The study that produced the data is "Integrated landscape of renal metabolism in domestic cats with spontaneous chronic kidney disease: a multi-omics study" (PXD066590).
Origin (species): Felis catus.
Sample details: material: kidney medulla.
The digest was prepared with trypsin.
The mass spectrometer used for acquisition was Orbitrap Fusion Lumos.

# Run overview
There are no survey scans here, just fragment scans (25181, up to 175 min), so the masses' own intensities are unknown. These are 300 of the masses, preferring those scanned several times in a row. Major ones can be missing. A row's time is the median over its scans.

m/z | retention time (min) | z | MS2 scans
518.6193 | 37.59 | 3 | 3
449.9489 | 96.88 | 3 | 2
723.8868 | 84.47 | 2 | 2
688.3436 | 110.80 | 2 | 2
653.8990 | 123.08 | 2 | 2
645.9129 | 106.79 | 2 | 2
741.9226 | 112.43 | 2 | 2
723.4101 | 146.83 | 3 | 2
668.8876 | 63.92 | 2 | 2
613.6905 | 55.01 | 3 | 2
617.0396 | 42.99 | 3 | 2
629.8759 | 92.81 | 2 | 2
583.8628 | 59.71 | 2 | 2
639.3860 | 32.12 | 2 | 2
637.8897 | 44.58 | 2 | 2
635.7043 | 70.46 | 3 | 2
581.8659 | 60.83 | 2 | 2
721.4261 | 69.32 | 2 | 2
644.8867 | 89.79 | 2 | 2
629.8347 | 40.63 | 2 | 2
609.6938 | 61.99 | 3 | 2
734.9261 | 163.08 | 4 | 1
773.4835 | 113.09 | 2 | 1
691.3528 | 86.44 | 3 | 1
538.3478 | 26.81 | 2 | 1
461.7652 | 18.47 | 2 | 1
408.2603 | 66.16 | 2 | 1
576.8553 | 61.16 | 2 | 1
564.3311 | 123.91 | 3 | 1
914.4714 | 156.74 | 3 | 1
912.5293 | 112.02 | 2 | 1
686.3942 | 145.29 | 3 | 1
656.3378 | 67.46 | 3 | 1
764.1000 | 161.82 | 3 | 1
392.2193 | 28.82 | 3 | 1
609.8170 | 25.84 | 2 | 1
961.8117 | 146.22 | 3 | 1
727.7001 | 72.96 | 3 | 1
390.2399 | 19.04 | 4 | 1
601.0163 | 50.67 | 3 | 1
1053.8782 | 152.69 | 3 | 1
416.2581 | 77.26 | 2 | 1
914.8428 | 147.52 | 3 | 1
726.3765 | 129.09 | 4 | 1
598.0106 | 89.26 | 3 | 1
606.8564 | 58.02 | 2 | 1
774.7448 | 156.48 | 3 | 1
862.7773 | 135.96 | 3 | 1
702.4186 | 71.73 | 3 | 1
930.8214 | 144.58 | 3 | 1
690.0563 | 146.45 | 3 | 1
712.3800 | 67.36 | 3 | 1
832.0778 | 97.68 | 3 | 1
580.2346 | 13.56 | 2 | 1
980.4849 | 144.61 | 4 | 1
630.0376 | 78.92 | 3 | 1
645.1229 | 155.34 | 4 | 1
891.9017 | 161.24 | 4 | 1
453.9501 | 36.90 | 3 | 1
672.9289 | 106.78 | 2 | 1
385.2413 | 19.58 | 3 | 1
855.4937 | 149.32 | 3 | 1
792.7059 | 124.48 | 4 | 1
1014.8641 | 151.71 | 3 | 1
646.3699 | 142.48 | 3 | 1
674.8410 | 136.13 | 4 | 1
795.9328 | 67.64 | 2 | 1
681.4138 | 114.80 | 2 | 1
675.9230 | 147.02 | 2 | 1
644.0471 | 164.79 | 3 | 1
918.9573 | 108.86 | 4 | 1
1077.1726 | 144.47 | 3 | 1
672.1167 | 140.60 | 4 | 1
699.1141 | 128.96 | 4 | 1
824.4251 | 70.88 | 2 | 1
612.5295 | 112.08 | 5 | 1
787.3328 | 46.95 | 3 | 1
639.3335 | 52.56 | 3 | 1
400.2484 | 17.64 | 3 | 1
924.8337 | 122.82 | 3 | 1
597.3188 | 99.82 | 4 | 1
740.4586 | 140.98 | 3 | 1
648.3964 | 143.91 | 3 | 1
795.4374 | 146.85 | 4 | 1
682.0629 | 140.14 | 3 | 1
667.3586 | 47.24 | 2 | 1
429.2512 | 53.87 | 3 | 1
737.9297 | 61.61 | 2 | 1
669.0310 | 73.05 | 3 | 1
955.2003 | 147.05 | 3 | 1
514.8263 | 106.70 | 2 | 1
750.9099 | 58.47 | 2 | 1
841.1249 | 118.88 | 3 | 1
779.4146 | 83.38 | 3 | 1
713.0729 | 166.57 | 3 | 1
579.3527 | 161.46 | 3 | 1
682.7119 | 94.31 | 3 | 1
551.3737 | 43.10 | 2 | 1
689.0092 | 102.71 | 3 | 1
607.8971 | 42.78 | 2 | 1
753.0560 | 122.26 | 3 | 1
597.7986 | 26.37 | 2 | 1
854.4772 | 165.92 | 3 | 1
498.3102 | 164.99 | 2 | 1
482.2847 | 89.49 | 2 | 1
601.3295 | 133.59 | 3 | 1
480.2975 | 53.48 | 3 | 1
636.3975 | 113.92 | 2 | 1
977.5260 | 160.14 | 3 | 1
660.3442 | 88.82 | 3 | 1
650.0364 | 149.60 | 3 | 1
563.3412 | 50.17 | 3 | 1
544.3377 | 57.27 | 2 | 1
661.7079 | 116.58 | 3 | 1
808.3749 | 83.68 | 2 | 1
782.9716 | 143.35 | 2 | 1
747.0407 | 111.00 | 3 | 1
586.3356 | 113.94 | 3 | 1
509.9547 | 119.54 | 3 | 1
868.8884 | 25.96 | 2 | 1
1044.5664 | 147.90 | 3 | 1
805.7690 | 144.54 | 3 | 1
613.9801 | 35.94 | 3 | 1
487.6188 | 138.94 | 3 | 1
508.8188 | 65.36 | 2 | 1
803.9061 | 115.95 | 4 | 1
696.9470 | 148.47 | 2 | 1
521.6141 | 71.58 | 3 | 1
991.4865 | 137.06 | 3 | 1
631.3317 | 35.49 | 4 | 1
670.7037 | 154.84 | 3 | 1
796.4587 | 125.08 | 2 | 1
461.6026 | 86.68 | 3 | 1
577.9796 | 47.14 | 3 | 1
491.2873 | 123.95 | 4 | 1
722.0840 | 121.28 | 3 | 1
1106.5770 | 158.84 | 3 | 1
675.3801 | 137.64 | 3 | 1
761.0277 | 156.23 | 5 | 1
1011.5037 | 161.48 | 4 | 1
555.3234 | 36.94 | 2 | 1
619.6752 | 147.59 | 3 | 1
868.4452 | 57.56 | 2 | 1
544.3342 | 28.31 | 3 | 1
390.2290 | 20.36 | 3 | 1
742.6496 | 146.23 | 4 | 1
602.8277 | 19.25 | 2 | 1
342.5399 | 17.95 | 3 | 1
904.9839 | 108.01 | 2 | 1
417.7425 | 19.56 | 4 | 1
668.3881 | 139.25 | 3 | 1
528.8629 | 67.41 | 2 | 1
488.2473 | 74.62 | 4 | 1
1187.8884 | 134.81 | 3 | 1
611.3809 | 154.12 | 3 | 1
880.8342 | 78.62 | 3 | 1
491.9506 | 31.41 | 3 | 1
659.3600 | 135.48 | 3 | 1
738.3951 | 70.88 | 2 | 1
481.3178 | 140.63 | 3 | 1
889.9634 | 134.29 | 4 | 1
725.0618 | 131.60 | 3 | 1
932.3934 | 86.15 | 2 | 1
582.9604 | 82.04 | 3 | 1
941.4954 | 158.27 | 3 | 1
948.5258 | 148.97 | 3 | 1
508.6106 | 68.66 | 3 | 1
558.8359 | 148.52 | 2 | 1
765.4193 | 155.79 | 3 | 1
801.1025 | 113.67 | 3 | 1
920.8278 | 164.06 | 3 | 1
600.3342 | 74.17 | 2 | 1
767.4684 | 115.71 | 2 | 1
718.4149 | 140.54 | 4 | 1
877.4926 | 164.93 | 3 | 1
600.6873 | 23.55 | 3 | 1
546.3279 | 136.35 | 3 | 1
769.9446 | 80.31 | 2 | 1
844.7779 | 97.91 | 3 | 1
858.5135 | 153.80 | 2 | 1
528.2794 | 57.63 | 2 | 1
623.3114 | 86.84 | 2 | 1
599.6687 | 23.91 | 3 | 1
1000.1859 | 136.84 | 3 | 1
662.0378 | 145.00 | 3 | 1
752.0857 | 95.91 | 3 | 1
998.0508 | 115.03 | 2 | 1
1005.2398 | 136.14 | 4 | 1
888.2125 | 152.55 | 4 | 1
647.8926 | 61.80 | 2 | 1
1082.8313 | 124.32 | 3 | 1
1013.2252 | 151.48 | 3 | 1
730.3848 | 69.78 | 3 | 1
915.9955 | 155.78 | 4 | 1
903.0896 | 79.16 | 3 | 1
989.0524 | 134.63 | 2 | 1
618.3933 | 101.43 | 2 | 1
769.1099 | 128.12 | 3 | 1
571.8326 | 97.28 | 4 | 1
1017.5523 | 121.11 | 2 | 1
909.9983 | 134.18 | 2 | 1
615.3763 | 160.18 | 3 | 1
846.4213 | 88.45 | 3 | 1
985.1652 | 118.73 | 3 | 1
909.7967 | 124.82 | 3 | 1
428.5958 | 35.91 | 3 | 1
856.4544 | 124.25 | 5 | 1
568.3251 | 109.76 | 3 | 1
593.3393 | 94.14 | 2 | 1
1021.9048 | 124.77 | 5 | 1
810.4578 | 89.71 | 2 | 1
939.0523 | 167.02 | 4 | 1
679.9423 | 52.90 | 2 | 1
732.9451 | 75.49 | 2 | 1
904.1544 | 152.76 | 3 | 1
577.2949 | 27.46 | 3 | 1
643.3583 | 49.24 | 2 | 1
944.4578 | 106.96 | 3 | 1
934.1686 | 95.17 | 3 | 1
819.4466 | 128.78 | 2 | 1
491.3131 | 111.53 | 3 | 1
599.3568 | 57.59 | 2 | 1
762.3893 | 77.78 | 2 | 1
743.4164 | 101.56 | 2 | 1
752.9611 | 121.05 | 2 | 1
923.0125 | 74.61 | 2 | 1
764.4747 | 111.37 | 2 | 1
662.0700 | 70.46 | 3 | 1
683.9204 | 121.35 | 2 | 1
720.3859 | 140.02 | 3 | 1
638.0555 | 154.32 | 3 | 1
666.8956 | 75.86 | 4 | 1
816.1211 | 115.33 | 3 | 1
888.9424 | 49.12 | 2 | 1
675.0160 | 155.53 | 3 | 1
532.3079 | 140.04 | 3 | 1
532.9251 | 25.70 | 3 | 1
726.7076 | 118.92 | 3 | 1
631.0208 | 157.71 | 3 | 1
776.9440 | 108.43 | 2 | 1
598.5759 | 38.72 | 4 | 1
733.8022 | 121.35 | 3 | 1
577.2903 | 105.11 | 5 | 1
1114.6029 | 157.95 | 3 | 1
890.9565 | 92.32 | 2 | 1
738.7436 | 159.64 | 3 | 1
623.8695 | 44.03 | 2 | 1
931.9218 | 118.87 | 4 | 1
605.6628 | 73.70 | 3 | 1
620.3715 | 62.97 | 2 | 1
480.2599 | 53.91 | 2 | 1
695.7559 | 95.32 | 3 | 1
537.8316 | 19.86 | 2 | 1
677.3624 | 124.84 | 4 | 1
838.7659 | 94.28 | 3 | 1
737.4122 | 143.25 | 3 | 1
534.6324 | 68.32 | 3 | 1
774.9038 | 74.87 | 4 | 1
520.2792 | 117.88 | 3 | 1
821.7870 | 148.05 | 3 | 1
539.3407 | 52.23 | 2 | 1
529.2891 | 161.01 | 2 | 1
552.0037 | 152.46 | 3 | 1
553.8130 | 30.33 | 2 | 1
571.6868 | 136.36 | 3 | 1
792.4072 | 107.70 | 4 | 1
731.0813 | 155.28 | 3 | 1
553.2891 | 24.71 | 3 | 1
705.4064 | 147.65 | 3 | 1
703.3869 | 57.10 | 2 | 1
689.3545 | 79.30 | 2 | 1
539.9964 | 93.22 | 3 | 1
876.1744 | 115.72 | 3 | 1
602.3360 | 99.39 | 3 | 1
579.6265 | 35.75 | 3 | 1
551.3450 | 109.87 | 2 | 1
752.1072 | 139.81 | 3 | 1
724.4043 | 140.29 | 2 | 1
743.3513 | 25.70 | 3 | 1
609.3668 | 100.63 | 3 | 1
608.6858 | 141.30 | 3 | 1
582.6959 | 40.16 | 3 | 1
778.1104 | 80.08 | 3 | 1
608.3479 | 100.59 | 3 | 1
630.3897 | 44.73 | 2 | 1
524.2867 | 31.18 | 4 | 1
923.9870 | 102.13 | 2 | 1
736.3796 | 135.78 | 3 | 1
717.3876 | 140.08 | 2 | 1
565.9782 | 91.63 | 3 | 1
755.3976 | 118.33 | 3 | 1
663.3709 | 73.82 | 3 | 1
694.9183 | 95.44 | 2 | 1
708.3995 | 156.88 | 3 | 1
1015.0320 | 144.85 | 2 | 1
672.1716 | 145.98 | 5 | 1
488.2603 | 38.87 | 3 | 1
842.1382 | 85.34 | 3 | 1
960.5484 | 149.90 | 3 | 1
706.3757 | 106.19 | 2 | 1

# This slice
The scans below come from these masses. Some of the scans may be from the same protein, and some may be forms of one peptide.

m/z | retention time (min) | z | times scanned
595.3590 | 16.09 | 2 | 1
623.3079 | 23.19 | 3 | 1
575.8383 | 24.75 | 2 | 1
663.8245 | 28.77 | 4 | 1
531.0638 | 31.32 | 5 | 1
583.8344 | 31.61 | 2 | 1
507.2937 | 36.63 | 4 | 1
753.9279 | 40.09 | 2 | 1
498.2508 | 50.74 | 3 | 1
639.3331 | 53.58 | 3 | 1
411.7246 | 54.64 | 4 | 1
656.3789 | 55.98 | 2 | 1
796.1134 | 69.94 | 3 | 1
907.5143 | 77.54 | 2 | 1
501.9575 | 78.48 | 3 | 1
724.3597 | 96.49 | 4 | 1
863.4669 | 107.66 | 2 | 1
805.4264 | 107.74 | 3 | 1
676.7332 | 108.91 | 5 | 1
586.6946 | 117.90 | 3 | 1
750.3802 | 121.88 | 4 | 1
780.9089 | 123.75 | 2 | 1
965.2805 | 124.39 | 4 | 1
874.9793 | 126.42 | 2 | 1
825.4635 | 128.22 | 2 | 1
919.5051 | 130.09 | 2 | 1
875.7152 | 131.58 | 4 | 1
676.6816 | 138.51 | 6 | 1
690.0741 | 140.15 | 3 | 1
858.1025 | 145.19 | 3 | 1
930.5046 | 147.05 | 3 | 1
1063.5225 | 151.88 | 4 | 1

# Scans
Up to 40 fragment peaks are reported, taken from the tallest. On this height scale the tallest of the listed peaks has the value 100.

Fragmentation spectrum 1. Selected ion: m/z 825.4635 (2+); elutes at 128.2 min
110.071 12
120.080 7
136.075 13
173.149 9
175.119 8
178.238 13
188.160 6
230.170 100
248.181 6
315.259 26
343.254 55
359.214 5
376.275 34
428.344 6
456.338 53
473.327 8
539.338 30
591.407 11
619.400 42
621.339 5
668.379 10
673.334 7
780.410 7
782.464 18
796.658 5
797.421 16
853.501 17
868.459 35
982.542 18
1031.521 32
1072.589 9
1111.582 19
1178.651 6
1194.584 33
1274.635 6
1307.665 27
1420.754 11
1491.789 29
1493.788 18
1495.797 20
Potential peptides:
#1 (tmt)-LLYYAEEYK(tmt): 0.99
Source protein: Albumin (ALB, P49064)
Assigned peaks:
136.08,immonium Y
230.17,tag ion
315.26,a1
343.25,b1
376.28,y1
428.34,a2
456.34,b2
539.34,y2
591.41,a3
619.40,b3
668.38,y3
782.46,b4
797.42,y4
853.50,b5
868.46,y5
982.54,b6
1031.52,y6
1111.58,b7
1194.58,y7
1274.64,b8
1307.67,y8

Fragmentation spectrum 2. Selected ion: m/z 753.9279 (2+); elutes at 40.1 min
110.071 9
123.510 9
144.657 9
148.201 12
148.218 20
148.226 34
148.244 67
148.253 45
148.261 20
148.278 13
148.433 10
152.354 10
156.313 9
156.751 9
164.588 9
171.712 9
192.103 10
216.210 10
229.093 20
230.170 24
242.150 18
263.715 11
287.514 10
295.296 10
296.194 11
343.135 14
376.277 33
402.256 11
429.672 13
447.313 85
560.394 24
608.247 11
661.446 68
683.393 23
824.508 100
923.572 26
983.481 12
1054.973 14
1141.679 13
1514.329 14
Potential peptides: no confident match

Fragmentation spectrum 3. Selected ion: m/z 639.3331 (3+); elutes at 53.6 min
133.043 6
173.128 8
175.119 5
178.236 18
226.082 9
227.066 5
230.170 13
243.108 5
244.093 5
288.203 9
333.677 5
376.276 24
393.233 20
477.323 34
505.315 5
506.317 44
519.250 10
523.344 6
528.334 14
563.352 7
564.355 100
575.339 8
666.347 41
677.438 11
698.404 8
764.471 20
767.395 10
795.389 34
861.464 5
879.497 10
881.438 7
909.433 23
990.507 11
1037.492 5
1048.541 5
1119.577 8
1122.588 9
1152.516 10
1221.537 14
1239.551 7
Potential peptides:
#1 (tmt)-YIC(cam)ENQDSISTK(tmt): 0.99
Source protein: Albumin (ALB, P49064)
Assigned peaks:
133.04,immonium C(cam)
226.08,internal EN-H2O
230.17,tag ion
243.11,internal NQ
244.09,internal EN
376.28,y1
393.23,b1
477.32,y2
506.32,b2
564.36,y3
666.35,b3
677.44,y4
764.47,y5
767.40,a4
795.39,b4
879.50,y6
881.44,a5
909.43,b5
1037.49,b6
1152.52,b7
1221.54,b8-H2O
1239.55,b8

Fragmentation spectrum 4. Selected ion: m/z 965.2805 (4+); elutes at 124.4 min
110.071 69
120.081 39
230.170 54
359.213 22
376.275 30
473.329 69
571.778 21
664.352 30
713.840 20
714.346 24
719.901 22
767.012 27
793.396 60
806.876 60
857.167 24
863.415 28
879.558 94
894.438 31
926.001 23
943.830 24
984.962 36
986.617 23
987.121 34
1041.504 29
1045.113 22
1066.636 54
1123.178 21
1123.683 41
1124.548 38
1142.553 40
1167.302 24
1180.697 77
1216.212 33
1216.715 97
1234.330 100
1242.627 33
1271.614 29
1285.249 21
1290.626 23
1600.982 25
Potential peptides:
#1 (tmt)-EFSAETFTFHADLC(cam)TLPEAEK(tmt)QIK(tmt)K(tmt) with an M+1 precursor: 0.99
Source protein: Albumin (ALB, P49064)
Assigned peaks:
110.07,immonium H
120.08,immonium F
230.17,tag ion
359.21,b1
376.28,y1
664.35,b4
713.84,b10 2+
714.35,b10 2+ iso1
793.40,b5
806.88,b12 2+
863.42,b13 2+
879.56,y9 2+
894.44,b6
984.96,b15-H2O 2+
986.62,y11 2+
987.12,y11 2+ iso1
1041.50,b7
1066.64,y12 2+
1123.18,y13 2+
1123.68,y13 2+ iso1
1124.55,b8-H2O
1142.55,b8
1180.70,y14 2+
1216.21,y15 2+
1216.72,y15 2+ iso1
1271.61,b9-H2O

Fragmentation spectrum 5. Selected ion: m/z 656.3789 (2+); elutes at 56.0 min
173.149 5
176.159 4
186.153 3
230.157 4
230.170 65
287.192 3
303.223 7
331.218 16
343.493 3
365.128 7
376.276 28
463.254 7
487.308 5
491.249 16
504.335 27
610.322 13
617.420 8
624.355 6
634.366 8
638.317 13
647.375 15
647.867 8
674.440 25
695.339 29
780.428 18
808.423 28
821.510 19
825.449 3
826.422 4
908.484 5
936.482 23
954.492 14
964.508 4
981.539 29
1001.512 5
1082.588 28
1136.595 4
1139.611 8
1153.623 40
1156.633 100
Potential peptides:
#1 (tmt)-TC(cam)FGIQK(tmt): 0.99
Source protein: Sulfotransferase (LOC101091113, A0ABI7XJ22)
Assigned peaks:
230.17,tag ion
303.22,a1
331.22,b1
365.13,internal C(cam)FG
376.28,y1
463.25,a2
487.31,y2-NH3
491.25,b2
504.34,y2
610.32,a3
617.42,y3
638.32,b3
647.38,p-H2O 2+
647.87,p-NH3 2+
674.44,y4
695.34,b4
780.43,a5
808.42,b5
821.51,y5
908.48,a6
936.48,b6
964.51,y6-NH3
981.54,y6

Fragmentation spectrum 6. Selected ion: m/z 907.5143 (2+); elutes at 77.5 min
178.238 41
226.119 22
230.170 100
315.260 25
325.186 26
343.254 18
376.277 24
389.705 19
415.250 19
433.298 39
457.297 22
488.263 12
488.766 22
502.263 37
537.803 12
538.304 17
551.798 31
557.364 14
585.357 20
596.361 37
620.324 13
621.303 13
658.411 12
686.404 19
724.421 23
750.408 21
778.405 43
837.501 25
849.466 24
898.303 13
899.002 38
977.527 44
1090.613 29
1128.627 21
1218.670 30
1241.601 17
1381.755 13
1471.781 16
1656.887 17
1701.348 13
Potential peptides:
#1 (tmt)-INQTYQLQYGK(tmt): 0.99
Source protein: Annexin (ANXA5, A0ABI7ZFW7)
Assigned peaks:
230.17,tag ion
315.26,a1
343.25,b1
376.28,y1
433.30,y2
457.30,b2
557.36,a3
585.36,b3
596.36,y3
658.41,a4
686.40,b4
724.42,y4
837.50,y5
849.47,b5
899.00,p-NH3 2+
977.53,b6
1090.61,b7
1128.63,y7
1218.67,b8
1471.78,y10

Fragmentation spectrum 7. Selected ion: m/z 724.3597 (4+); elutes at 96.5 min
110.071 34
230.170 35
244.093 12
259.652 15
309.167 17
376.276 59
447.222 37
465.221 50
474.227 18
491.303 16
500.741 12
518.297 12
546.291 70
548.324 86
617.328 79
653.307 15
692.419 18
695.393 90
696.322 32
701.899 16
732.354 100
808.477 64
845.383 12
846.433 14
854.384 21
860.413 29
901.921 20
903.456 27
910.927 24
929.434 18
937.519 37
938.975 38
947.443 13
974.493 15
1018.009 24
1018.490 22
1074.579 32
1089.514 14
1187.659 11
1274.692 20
Potential peptides:
#1 GC(cam)VADQSAANC(cam)EK(tmt)SLHELFGDK(tmt): 0.90
Source protein: a variant or close relative of Albumin (ALB, P49064)
Assigned peaks:
110.07,immonium H
230.17,tag ion
244.09,internal DQ
376.28,y1
447.22,internal ELFG
491.30,y2
548.32,y3
653.31,b16 3+
695.39,y4
696.32,b17 3+
808.48,y5
845.38,b14-H2O 2+
854.38,b14 2+
901.92,b15-H2O 2+
910.93,b15 2+
937.52,y6
1074.58,y7
1187.66,y8
1274.69,y9

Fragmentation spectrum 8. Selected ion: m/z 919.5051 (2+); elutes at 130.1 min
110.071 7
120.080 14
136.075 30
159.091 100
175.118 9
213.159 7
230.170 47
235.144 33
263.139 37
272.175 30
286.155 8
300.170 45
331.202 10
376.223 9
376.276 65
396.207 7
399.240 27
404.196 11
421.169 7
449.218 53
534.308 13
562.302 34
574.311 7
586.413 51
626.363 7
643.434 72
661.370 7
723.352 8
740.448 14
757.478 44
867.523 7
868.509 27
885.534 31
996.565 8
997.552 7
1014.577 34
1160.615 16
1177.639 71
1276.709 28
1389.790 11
Potential peptides:
#1 YVWLVYEQNGPLK(tmt): 0.99
Source protein: Phosphatidylethanolamine-binding protein 1 (PEBP1, A0ABI7Z938)
Assigned peaks:
136.08,immonium Y
159.09,immonium W
213.16,internal LV
230.17,tag ion
235.14,a2
263.14,b2
272.18,internal WL-CO
286.16,internal VW
300.17,internal WL
376.22,internal LVY
376.28,y1
399.24,internal VWL
421.17,internal YEQ
449.22,b3
534.31,a4
562.30,b4
586.41,y3
643.43,y4
661.37,b5
740.45,y5-NH3
757.48,y5
868.51,y6-NH3
885.53,y6
996.57,y7-H2O
997.55,y7-NH3
1014.58,y7
1160.62,y8-NH3
1177.64,y8
1276.71,y9
1389.79,y10

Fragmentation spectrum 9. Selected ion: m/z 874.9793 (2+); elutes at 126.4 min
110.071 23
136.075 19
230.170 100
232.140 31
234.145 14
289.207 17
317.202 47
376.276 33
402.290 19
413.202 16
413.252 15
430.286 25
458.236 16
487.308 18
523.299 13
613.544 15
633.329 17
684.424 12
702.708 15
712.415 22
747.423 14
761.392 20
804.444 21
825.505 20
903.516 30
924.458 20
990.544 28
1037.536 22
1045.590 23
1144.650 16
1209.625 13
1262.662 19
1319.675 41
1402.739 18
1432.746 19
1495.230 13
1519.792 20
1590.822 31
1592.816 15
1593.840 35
Potential peptides:
#1 (tmt)-SLGPQLYGVFPEGR: 0.99
Source protein: ethanolamine kinase (CHKB, A0ABI7Z9S7)
Assigned peaks:
136.08,immonium Y
230.17,tag ion
232.14,y2
289.21,a1
317.20,b1
402.29,a2
430.29,b2
458.24,y4
487.31,b3
684.42,a5
712.42,b5
761.39,y7
825.51,b6
924.46,y8
1037.54,y9
1045.59,b8
1144.65,b9
1262.66,y11
1319.68,y12
1432.75,y13

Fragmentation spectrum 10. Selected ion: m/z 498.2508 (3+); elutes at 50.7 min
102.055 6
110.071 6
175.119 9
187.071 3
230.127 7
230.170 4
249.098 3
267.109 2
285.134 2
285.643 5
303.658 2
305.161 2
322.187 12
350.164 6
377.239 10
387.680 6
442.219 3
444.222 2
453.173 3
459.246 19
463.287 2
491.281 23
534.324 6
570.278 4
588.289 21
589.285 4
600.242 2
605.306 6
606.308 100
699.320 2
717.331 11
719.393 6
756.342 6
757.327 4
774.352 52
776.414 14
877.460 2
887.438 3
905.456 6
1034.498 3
Potential peptides:
#1 (tmt)-FNDLGEEHFR: 0.99
Source protein: Albumin (ALB, P49064)
Assigned peaks:
102.06,immonium E
110.07,immonium H
175.12,y1
187.07,internal GE
230.13,y3 2+
230.17,tag ion
249.10,internal EH-H2O
267.11,internal EH
285.13,internal HF
285.64,y4-H2O 2+
305.16,y2-NH3
322.19,y2
350.16,y5-H2O 2+
377.24,b1
387.68,y6 2+
442.22,y3-NH3
444.22,y7 2+
453.17,internal GEEH
459.25,y3
463.29,a2
491.28,b2
570.28,y4-H2O
588.29,y4
589.29,b3-NH3
606.31,b3
699.32,y5-H2O
717.33,y5
719.39,b4
756.34,y6-H2O
757.33,y6-NH3
774.35,y6
776.41,b5
877.46,a6
887.44,y7
905.46,b6
1034.50,b7

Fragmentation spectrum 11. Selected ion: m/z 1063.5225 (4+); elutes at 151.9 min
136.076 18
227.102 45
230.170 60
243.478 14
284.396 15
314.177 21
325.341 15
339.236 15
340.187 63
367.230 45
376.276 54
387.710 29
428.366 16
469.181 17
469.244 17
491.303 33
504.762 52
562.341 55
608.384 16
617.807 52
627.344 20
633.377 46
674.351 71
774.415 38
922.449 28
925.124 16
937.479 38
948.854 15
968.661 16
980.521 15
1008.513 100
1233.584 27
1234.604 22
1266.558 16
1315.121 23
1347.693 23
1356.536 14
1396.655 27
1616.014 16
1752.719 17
Potential peptides:
#1 (tmt)-HPYFYAPELLYYAEEYK(tmt)GVFTEC(cam)C(cam)EAADK(tmt): 0.90
Source protein: Albumin (ALB, P49064)
Assigned peaks:
136.08,immonium Y
227.10,internal PE
230.17,tag ion
314.18,b3 2+
339.24,a1
340.19,internal PEL
367.23,b1
376.28,y1
387.71,b4 2+
469.24,b5 2+
491.30,y2
504.76,b6 2+
562.34,y3
617.81,b8 2+
627.34,b3
633.38,y4
674.35,b9 2+
774.42,b4
922.45,y6
937.48,b5
980.52,a6
1008.51,b6
1234.60,b8
1347.69,b9

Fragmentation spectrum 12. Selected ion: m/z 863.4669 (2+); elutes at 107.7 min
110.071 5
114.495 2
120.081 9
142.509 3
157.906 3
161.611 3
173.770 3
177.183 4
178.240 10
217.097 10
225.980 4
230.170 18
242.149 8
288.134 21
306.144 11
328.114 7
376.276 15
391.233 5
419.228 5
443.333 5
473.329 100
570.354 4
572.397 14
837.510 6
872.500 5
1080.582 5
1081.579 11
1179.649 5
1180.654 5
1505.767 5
Potential peptides: no peptide assigned

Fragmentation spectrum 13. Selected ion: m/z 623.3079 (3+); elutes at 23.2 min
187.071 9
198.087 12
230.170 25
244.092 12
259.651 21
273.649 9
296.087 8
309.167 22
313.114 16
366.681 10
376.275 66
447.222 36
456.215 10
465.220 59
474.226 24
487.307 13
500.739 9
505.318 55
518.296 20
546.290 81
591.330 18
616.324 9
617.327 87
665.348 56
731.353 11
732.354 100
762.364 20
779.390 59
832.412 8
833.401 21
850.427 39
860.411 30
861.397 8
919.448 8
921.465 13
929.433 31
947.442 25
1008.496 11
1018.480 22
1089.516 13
Potential peptides:
#1 (tmt)-GC(cam)VADQSAANC(cam)EK(tmt): 0.99
Source protein: Albumin (ALB, P49064)
Assigned peaks:
187.07,internal AD
230.17,tag ion
244.09,internal DQ
376.28,y1
447.22,b2
487.31,y2-H2O
505.32,y2
518.30,a3
546.29,b3
617.33,b4
665.35,y3
732.35,b5
762.36,y4-NH3
779.39,y4
832.41,y5-H2O
833.40,y5-NH3
850.43,y5
860.41,b6
919.45,a7
921.47,y6
929.43,b7-H2O
947.44,b7
1008.50,y7
1018.48,b8
1089.52,b9

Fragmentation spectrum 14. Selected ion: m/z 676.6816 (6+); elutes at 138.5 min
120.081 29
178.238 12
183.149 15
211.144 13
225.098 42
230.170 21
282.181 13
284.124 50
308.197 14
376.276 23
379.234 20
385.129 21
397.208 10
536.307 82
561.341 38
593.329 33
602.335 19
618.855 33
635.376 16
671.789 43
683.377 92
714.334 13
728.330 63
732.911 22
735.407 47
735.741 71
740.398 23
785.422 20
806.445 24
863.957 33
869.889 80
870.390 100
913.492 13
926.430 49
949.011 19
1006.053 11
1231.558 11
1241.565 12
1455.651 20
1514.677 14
Potential peptides:
#1 SHC(cam)ISEVERDELPADLPPLAVDFVEDK(tmt)EVC(cam)K(tmt): 0.99
Source protein: Albumin (ALB, P49064)
Assigned peaks:
120.08,immonium F
183.15,internal LP-CO
211.14,internal LP
225.10,b2
230.17,tag ion
282.18,internal LPA
284.12,b5-H2O 2+
308.20,internal LPP
376.28,y1
379.23,internal PPLA
385.13,b3
397.21,internal LPAD
536.31,y2
561.34,y5 2+
593.33,internal PPLAVD
602.34,internal EDK(tmt)
618.86,y6 2+
635.38,y3
671.79,b11 2+
683.38,y7 2+
728.33,b12 2+
732.91,y8 2+
735.41,y15 3+
735.74,y15 3+ iso1
806.45,y9 2+
863.96,y10 2+
869.89,b15 2+
870.39,b15 2+ iso1
913.49,y11 2+
926.43,b16 2+
949.01,y12 2+
1455.65,b12

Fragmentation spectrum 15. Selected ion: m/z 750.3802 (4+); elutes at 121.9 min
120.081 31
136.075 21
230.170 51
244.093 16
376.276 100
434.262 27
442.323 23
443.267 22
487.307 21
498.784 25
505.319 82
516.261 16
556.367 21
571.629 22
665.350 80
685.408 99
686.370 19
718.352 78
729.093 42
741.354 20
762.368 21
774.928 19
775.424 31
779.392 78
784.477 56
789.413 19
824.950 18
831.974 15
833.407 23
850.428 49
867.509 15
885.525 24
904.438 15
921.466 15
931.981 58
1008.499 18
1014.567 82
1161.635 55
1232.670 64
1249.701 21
Against scan 13, the neutral mass is about 1130.59 Da heavier. The peaks in common include that scan's y1, y2, y3, y4, y5, y6 and y7.
Potential peptides:
#1 LVNEVTEFAK(tmt)GC(cam)VADQSAANC(cam)EK(tmt): 0.90
Source protein: Albumin (ALB, P49064)
Assigned peaks:
120.08,immonium F
230.17,tag ion
244.09,internal NE
376.28,y1
487.31,y2-H2O
505.32,y2
665.35,y3
762.37,y4-NH3
779.39,y4
789.41,b12 2+
833.41,y5-NH3
850.43,y5
904.44,y6-NH3
921.47,y6
931.98,b15 2+
1008.50,y7

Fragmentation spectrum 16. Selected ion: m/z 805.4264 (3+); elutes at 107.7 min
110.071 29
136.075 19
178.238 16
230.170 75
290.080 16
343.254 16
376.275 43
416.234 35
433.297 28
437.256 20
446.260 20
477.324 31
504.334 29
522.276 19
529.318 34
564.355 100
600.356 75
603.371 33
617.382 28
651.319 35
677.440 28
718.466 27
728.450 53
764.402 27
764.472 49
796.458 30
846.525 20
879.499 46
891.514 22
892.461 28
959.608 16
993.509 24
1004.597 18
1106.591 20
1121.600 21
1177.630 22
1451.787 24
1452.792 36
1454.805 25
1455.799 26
Against scan 3, this peptide measures about 498.28 Da heavier. Recurring here: scan 3's y1, y2, y3, y4, y5 and y6. Shifted by that mass: that scan's b1 to 891.51 (b6 here), b2 to 1004.60 (b7 here).
Potential peptides:
#1 ADLAK(tmt)YIC(cam)ENQDSISTK(tmt): 0.99
Source protein: Albumin (ALB, P49064)
Assigned peaks:
136.08,immonium Y
230.17,tag ion
376.28,y1
437.26,b6-H2O 2+
446.26,b6 2+
477.32,y2
564.36,y3
677.44,y4
728.45,b5
764.47,y5
879.50,y6
891.51,b6
1004.60,b7
1121.60,y8

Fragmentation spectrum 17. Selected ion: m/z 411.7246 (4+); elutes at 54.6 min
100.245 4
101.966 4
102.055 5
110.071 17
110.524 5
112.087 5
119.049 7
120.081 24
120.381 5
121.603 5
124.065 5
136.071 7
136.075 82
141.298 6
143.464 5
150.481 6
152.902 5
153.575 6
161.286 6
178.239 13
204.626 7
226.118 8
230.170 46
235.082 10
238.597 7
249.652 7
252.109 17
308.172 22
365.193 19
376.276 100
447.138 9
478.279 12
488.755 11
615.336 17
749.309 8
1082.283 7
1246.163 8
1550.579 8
Potential peptides:
#1 NHLLHVFDEYK(tmt): 0.99
Source protein: Annexin (ANXA5, A0ABI7ZFW7)
Assigned peaks:
102.06,immonium E
110.07,immonium H
120.08,immonium F
136.08,immonium Y
230.17,tag ion
235.08,b2-NH3
252.11,b2
308.17,b5 2+
365.19,b3
376.28,y1
478.28,b4
488.76,b8 2+
615.34,b5

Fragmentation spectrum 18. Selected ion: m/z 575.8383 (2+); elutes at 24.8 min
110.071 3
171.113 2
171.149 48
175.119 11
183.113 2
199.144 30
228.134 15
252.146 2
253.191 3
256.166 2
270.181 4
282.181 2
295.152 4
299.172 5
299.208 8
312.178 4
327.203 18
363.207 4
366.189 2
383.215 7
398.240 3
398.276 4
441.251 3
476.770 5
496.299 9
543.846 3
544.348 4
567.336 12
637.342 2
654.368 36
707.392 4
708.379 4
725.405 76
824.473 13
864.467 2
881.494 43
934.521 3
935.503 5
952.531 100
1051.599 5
Potential peptides:
#1 ALAANITAHLR: 0.65
#2 ALAANITALHR: 0.05
Source protein: SSD domain-containing protein (NPC1L1, A0ABI7XM03), if the peptide is right
Assigned peaks (best match):
110.07,immonium H
175.12,y1
256.17,b3
299.21,a4
327.20,b4
496.30,y4
824.47,y7

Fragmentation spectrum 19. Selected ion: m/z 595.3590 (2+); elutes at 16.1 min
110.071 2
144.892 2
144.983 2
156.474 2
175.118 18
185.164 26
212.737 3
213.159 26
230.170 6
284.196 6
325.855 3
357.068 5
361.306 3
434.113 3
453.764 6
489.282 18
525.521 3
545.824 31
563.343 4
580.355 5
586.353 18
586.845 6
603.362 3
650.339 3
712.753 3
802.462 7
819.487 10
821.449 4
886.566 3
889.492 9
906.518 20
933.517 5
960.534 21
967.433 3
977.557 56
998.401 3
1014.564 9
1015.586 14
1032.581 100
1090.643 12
Potential peptides:
#1 VLASSAK(tmt)ER: 0.99
Source protein: Albumin (ALB, P49064)
Assigned peaks:
175.12,y1
185.16,a2
213.16,b2
230.17,tag ion
284.20,b3
453.76,y6 2+
489.28,y7 2+
545.82,y8 2+
586.35,p-H2O 2+
586.85,p-NH3 2+
603.36,internal SSAK(tmt)
802.46,y5-NH3
819.49,y5
889.49,y6-NH3
906.52,y6
960.53,y7-NH3
977.56,y7
1090.64,y8

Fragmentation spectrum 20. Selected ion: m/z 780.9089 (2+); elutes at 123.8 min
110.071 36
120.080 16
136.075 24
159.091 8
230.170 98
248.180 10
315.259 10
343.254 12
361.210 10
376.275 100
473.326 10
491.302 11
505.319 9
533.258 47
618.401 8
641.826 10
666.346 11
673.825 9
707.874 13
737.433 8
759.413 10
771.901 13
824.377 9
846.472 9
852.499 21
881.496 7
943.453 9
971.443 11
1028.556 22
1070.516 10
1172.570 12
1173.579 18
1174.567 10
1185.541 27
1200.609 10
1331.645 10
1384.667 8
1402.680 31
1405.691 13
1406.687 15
Potential peptides:
#1 (tmt)-MGDFGSFVDK(tmt): 0.99
Source protein: Albumin (ALB, P49064)
Assigned peaks:
120.08,immonium F
230.17,tag ion
361.21,b1
376.28,y1
491.30,y2
533.26,b3
737.43,y4
771.90,p-H2O 2+
824.38,b6
881.50,y6
943.45,a7
971.44,b7
1028.56,y7
1070.52,b8
1185.54,b9
1200.61,y9

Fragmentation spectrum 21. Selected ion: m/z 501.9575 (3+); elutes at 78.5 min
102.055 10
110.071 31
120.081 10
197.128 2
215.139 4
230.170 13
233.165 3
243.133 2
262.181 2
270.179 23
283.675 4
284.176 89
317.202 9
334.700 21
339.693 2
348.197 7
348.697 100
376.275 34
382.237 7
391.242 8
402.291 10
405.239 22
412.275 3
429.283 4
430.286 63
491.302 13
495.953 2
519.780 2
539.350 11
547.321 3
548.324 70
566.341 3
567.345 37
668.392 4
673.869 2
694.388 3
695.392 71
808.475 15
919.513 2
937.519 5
Relative to scan 7, this peptide measures about 1390.56 Da lighter. The peaks in common include scan 7's y1, y2, y3, y4, y5 and y6.
Potential peptides:
#1 (tmt)-SLHELFGDK(tmt): 0.99
Source protein: a variant or close relative of Albumin (ALB, P49064)
Assigned peaks:
102.06,immonium E
110.07,immonium H
120.08,immonium F
215.14,internal EL-CO
230.17,tag ion
243.13,internal EL
284.18,b3 2+
317.20,b1
339.69,b4-H2O 2+
348.20,y4 2+
348.70,b4 2+
376.28,y1
402.29,a2
405.24,b5 2+
412.28,b2-H2O
430.29,b2
491.30,y2
495.95,p-H2O 3+
539.35,a3
548.32,y3
567.35,b3
695.39,y4
808.48,y5
919.51,y6-H2O
937.52,y6

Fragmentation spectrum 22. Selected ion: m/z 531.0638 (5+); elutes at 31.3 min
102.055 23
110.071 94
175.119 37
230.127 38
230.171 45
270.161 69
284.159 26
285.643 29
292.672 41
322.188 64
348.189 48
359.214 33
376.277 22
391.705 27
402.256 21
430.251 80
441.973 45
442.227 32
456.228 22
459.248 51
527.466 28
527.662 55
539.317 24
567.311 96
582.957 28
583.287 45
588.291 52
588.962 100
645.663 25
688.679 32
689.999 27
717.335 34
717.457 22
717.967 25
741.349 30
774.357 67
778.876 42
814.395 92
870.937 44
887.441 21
Compared with scan 10, this peptide measures about 1158.55 Da heavier. Recurring here: scan 10's y1, y2, y3, y3 2+, y4, y5, y6 and y7.
Potential peptides:
#1 (tmt)-EAHQSEIAHRFNDLGEEHFR: 0.99
Source protein: Albumin (ALB, P49064)
Assigned peaks:
102.06,immonium E
110.07,immonium H
175.12,y1
230.13,y3 2+
230.17,tag ion
284.16,b3 2+
285.64,y4-H2O 2+
322.19,y2
348.19,b4 2+
359.21,b1
391.71,b5 2+
402.26,a2
430.25,b2
456.23,b6 2+
459.25,y3
527.47,p-H2O 5+
527.66,p-NH3 5+
539.32,a3
567.31,b3
588.29,y4
588.96,b13 3+
645.66,b15 3+
688.68,b16 3+
717.34,y5
774.36,y6
778.88,y12 2+
814.40,y13 2+
870.94,y14 2+
887.44,y7

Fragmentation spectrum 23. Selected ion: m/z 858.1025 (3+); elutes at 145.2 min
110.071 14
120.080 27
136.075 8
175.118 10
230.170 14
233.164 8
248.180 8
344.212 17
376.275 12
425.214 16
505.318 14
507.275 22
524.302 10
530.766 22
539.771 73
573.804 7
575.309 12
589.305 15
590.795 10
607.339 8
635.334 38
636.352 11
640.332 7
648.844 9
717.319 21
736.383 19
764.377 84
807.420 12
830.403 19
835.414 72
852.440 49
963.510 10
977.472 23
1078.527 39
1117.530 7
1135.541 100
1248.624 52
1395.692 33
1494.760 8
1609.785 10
Potential peptides:
#1 NYQEAK(tmt)DVFLGTFLYEYSR: 0.99
Source protein: Albumin (ALB, P49064)
Assigned peaks:
120.08,immonium F
136.08,immonium Y
175.12,y1
230.17,tag ion
425.21,y3
530.77,b7-H2O 2+
539.77,b7 2+
589.31,b8 2+
717.32,y5
830.40,y6
963.51,b6
977.47,y7
1078.53,b7
1117.53,y9-H2O
1135.54,y9
1248.62,y10
1395.69,y11
1609.79,y13

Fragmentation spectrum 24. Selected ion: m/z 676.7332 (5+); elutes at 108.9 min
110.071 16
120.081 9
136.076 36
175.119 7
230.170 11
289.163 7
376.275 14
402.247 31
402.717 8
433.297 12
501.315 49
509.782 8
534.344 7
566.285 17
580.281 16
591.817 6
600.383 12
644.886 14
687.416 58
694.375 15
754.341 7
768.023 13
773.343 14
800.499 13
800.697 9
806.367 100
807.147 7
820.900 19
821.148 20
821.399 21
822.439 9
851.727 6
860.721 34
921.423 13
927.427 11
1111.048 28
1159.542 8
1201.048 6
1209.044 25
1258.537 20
Potential peptides:
#1 VGSK(tmt)C(cam)C(cam)THPEAERLSC(cam)AEDYLSVVLNR: 0.90
Source protein: Albumin (ALB, P49064)
Assigned peaks:
110.07,immonium H
136.08,immonium Y
175.12,y1
230.17,tag ion
289.16,y2
402.25,y3
501.32,y4
580.28,b8 2+
600.38,y5
687.42,y6
768.02,b18 3+
800.50,y7
806.37,b19 3+
860.72,b20 3+
927.43,b22 3+
1111.05,y19 2+
1209.04,b19 2+

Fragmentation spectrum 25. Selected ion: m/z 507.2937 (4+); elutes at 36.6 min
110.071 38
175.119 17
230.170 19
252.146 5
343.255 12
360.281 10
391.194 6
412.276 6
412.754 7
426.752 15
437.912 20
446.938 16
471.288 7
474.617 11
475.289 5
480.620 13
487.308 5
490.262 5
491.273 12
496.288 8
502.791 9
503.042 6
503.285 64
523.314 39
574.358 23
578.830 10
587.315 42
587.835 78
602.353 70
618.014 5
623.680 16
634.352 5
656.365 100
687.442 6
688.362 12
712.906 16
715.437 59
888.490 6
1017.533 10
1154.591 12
Potential peptides:
#1 (tmt)-LC(cam)VLHEK(tmt)TPVSER: 0.99
Source protein: Albumin (ALB, P49064)
Assigned peaks:
110.07,immonium H
175.12,y1
230.17,tag ion
343.26,b1
391.19,y3
426.75,b5 2+
437.91,y9 3+
446.94,b7 3+
475.29,a2
480.62,b8 3+
487.31,internal EK(tmt)
490.26,y4
491.27,b6 2+
502.79,p-H2O 4+
503.04,p-NH3 4+
503.29,b2
523.31,y7 2+
574.36,a3
578.83,y8-H2O 2+
587.32,y5
587.84,y8 2+
602.35,b3
618.01,b12 3+
656.37,y9 2+
687.44,a4
688.36,y6
712.91,y10 2+
715.44,b4

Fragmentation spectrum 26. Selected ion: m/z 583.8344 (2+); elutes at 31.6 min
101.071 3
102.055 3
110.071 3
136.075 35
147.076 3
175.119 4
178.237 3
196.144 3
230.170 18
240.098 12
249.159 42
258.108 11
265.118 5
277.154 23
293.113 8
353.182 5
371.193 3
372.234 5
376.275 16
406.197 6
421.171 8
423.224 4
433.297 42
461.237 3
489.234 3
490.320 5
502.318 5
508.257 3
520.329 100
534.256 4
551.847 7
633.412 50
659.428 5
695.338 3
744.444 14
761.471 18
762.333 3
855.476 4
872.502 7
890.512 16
Potential peptides:
#1 LYEQLSGK(tmt): 0.99
Source protein: Phosphatidylethanolamine-binding protein 1 (PEBP1, A0ABI7Z938)
Assigned peaks:
101.07,immonium Q
102.06,immonium E
136.08,immonium Y
230.17,tag ion
240.10,internal EQ-H2O
249.16,a2
258.11,internal EQ
265.12,internal YE-CO
277.15,b2
293.11,internal YE
353.18,internal EQL-H2O
371.19,internal EQL
372.23,y5-H2O 2+
376.28,y1
406.20,b3
421.17,internal YEQ
433.30,y2
502.32,y3-H2O
520.33,y3
534.26,b4
633.41,y4
744.44,y5-NH3
761.47,y5
872.50,y6-H2O
890.51,y6

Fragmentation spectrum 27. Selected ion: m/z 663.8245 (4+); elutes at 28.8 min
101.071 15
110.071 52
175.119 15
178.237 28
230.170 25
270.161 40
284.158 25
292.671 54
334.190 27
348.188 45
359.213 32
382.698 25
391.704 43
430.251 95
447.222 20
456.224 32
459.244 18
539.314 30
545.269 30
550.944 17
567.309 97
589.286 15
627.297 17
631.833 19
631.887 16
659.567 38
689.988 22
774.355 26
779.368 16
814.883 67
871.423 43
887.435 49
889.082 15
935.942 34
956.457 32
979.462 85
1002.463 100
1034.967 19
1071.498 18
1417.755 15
Against scan 22, this peptide measures about 0.99 Da heavier. Recurring here: scan 22's b3 2+, b4 2+, b5 2+, b6 2+, y1, y3, y6 and y7. Shifted by that mass, divided by the ion's charge: scan 22's b13 3+ to 589.29, y12 2+ to 779.37, y13 2+ to 814.88, y14 2+ to 871.42.
Potential peptides:
#1 (tmt)-EAHQSEIAHRFN(deam)DLGEEHFR: 0.95
Source protein: Albumin (ALB, P49064)
Assigned peaks:
101.07,immonium Q
110.07,immonium H
175.12,y1
230.17,tag ion
284.16,b3 2+
348.19,b4 2+
359.21,b1
382.70,b5-H2O 2+
391.70,b5 2+
430.25,b2
447.22,b6-H2O 2+
456.22,b6 2+
459.24,y3
539.31,a3
550.94,b12 3+
567.31,b3
589.29,b13 3+
659.57,p-NH3 4+
774.36,y6
779.37,y12 2+
814.88,y13 2+
871.42,y14 2+
887.44,y7
935.94,y15 2+
979.46,y16 2+
1002.46,y8

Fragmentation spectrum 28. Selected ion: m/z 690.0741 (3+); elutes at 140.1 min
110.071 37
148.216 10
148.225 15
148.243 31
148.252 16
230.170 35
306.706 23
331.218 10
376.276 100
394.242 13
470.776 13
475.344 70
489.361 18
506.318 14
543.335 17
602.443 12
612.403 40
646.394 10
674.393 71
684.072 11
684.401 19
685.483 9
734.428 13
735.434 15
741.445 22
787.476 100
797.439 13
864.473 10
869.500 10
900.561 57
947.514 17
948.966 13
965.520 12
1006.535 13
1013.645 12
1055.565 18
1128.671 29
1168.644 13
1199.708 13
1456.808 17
Potential peptides:
#1 (tmt)-TLTELILDAQEHVK(tmt): 0.99
Source protein: HMG box domain-containing protein (UBTF, A0ABI7WNL0)
Assigned peaks:
110.07,immonium H
230.17,tag ion
306.71,y3 2+
331.22,b1
376.28,y1
470.78,y6 2+
475.34,y2
612.40,y3
646.39,a4
674.39,b4
684.07,p-H2O 3+
684.40,p-NH3 3+
741.45,y4
787.48,b5
797.44,b12 2+
869.50,y5
900.56,b6
1013.65,b7
1055.57,y7
1128.67,b8
1168.64,y8
1199.71,b9
1456.81,b11

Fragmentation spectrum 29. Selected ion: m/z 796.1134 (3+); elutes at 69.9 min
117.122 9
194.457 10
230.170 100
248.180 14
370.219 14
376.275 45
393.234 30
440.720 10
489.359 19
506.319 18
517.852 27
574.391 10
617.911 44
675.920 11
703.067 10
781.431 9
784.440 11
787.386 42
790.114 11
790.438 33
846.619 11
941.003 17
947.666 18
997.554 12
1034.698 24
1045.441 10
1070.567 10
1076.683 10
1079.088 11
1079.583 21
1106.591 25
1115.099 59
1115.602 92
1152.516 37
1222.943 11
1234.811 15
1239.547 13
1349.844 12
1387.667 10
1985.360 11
Compared with scan 3, the neutral mass is about 470.34 Da heavier. The peaks in common include scan 3's b1, b2, b7, b8 and y1. Shifted by that mass: scan 3's y2 to 947.67 (y4 here), y3 to 1034.70 (y5 here), y5 to 1234.81 (y7 here), y6 to 1349.84 (y8 here).
Potential peptides:
#1 (tmt)-YIC(cam)ENQDSISTK(tmt)LK(tmt): 0.99
Source protein: Albumin (ALB, P49064)
Assigned peaks:
230.17,tag ion
376.28,y1
393.23,b1
489.36,y2
506.32,b2
517.85,y5 2+
574.39,y6 2+
617.91,y7 2+
790.11,p-H2O 3+
790.44,p-NH3 3+
846.62,y3
941.00,y12 2+
947.67,y4
997.55,y13 2+
1034.70,y5
1152.52,b7
1234.81,y7
1239.55,b8
1349.84,y8

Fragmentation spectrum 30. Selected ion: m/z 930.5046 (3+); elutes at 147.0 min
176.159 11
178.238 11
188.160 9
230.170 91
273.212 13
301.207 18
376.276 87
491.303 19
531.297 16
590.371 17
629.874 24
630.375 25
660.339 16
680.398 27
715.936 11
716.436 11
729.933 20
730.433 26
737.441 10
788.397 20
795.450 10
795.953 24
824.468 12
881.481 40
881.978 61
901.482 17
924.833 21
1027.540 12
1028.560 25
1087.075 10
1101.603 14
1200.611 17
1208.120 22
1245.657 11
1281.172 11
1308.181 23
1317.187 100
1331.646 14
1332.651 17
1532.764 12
Compared with scan 20, the neutral mass is about 1228.69 Da heavier. Recurring here: that scan's y1, y2, y4, y7 and y9.
Potential peptides:
#1 (tmt)-ATEEQLK(tmt)TVMGDFGSFVDK(tmt): 0.99
Source protein: Albumin (ALB, P49064)
Assigned peaks:
230.17,tag ion
273.21,a1
301.21,b1
376.28,y1
491.30,y2
531.30,b3
590.37,y3
629.87,b7 2+
630.38,b7 2+ iso1
660.34,b4
680.40,b8 2+
729.93,b9 2+
730.43,b9 2+ iso1
737.44,y4
788.40,b5
795.45,b10 2+
824.47,y5
901.48,b6
924.83,p-NH3 3+
1028.56,y7
1200.61,y9
1331.65,y10
1332.65,y10 iso1

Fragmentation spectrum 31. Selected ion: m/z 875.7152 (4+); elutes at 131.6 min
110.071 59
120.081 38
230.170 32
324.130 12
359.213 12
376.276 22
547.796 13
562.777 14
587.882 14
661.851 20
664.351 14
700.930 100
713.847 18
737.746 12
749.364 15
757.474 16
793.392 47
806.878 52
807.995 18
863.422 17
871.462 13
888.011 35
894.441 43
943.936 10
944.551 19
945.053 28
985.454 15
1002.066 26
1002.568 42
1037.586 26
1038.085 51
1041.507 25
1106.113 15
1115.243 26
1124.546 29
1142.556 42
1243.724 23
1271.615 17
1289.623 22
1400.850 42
Potential peptides:
#1 (tmt)-EFSAETFTFHADLC(cam)TLPEAEK(tmt)QIK(tmt): 0.99
Source protein: Albumin (ALB, P49064)
Assigned peaks:
110.07,immonium H
120.08,immonium F
230.17,tag ion
324.13,internal HAD
359.21,b1
376.28,y1
587.88,y6 2+
664.35,b4
700.93,y8 2+
713.85,b10 2+
737.75,y15 3+
749.36,b11 2+
757.47,y9 2+
793.39,b5
806.88,b12 2+
808.00,y10 2+
863.42,b13 2+
871.46,p-NH3 4+
888.01,y11 2+
894.44,b6
944.55,y12 2+
945.05,y12 2+ iso1
1002.07,y13 2+
1002.57,y13 2+ iso1
1037.59,y14 2+
1038.09,y14 2+ iso1
1041.51,b7
1106.11,y15 2+
1124.55,b8-H2O
1142.56,b8
1271.62,b9-H2O
1289.62,b9
1400.85,y8

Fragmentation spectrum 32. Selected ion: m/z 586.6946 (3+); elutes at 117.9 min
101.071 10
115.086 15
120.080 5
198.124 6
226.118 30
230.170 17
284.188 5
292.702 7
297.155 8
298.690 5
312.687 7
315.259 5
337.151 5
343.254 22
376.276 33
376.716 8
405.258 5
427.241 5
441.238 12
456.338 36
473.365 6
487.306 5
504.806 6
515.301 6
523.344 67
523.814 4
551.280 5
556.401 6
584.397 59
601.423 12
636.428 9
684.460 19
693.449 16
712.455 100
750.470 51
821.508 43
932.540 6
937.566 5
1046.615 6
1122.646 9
Potential peptides:
#1 (tmt)-LLQQPQAGGIFK(tmt): 0.99
Source protein: Regucalcin (RGN, A0ABI7W8U4)
Assigned peaks:
101.07,immonium Q
120.08,immonium F
198.12,internal QP-CO
226.12,internal QP
230.17,tag ion
297.16,internal PQA
315.26,a1
343.25,b1
376.28,y1
456.34,b2
515.30,y8-NH3 2+
523.34,y2
523.81,y8 2+
556.40,a3
584.40,b3
636.43,y3
684.46,a4
693.45,y4
712.46,b4
750.47,y5
821.51,y6
932.54,y7-NH3
937.57,b6
1046.62,y8
1122.65,b9

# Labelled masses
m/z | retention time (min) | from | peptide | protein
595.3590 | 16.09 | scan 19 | VLASSAK(tmt)ER | ALB
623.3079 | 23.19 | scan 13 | (tmt)-GC(cam)VADQSAANC(cam)EK(tmt) | ALB
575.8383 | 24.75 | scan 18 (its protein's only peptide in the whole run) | ALAANITAHLR (uncertain) | NPC1L1, if the peptide is right (rests on one peptide)
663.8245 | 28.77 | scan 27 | (tmt)-EAHQSEIAHRFN(deam)DLGEEHFR | ALB
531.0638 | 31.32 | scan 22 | (tmt)-EAHQSEIAHRFNDLGEEHFR | ALB
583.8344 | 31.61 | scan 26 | LYEQLSGK(tmt) | PEBP1
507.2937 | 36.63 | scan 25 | (tmt)-LC(cam)VLHEK(tmt)TPVSER | ALB
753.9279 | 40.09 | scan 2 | unknown | -
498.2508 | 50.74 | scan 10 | (tmt)-FNDLGEEHFR | ALB
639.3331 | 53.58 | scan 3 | (tmt)-YIC(cam)ENQDSISTK(tmt) | ALB
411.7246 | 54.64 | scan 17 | NHLLHVFDEYK(tmt) | ANXA5
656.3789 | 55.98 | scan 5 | (tmt)-TC(cam)FGIQK(tmt) | Sulfotransferase (A0ABI7XJ22)
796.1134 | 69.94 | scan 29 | (tmt)-YIC(cam)ENQDSISTK(tmt)LK(tmt) | ALB
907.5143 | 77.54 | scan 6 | (tmt)-INQTYQLQYGK(tmt) | ANXA5
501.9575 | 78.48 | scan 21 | (tmt)-SLHELFGDK(tmt) | a variant or close relative of ALB
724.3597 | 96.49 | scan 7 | GC(cam)VADQSAANC(cam)EK(tmt)SLHELFGDK(tmt) | a variant or close relative of ALB
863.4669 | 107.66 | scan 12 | unknown | -
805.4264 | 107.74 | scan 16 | ADLAK(tmt)YIC(cam)ENQDSISTK(tmt) | ALB
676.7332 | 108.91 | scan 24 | VGSK(tmt)C(cam)C(cam)THPEAERLSC(cam)AEDYLSVVLNR | ALB
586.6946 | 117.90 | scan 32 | (tmt)-LLQQPQAGGIFK(tmt) | RGN
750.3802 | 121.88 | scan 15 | LVNEVTEFAK(tmt)GC(cam)VADQSAANC(cam)EK(tmt) | ALB
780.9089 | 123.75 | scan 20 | (tmt)-MGDFGSFVDK(tmt) | ALB
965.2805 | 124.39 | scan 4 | (tmt)-EFSAETFTFHADLC(cam)TLPEAEK(tmt)QIK(tmt)K(tmt) with an M+1 precursor | ALB
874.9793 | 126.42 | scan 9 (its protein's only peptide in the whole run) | (tmt)-SLGPQLYGVFPEGR | CHKB (rests on one peptide)
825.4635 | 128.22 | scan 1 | (tmt)-LLYYAEEYK(tmt) | ALB
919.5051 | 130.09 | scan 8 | YVWLVYEQNGPLK(tmt) | PEBP1
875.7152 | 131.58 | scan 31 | (tmt)-EFSAETFTFHADLC(cam)TLPEAEK(tmt)QIK(tmt) | ALB
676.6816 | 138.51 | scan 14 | SHC(cam)ISEVERDELPADLPPLAVDFVEDK(tmt)EVC(cam)K(tmt) | ALB
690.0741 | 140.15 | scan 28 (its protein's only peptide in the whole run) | (tmt)-TLTELILDAQEHVK(tmt) | UBTF (rests on one peptide)
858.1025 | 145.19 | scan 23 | NYQEAK(tmt)DVFLGTFLYEYSR | ALB
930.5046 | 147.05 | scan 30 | (tmt)-ATEEQLK(tmt)TVMGDFGSFVDK(tmt) | ALB
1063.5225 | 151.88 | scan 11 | (tmt)-HPYFYAPELLYYAEEYK(tmt)GVFTEC(cam)C(cam)EAADK(tmt) | ALB

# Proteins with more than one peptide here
- Scans 1, 3, 4, 7, 10, 11, 13, 14, 15, 16, 19, 20, 21, 22, 23, 24, 25, 27, 29, 30 and 31: 20 peptides of Albumin (ALB, P49064) or of its close relatives.
- Scans 6 and 17: 2 peptides of Annexin (ANXA5, A0ABI7ZFW7). These scans cover residues 145-155 and 224-234 of its 340 residues.
- Scans 8 and 26: 2 peptides of Phosphatidylethanolamine-binding protein 1 (PEBP1, A0ABI7Z938). These scans cover residues 163-175 and 223-230 of its 230 residues.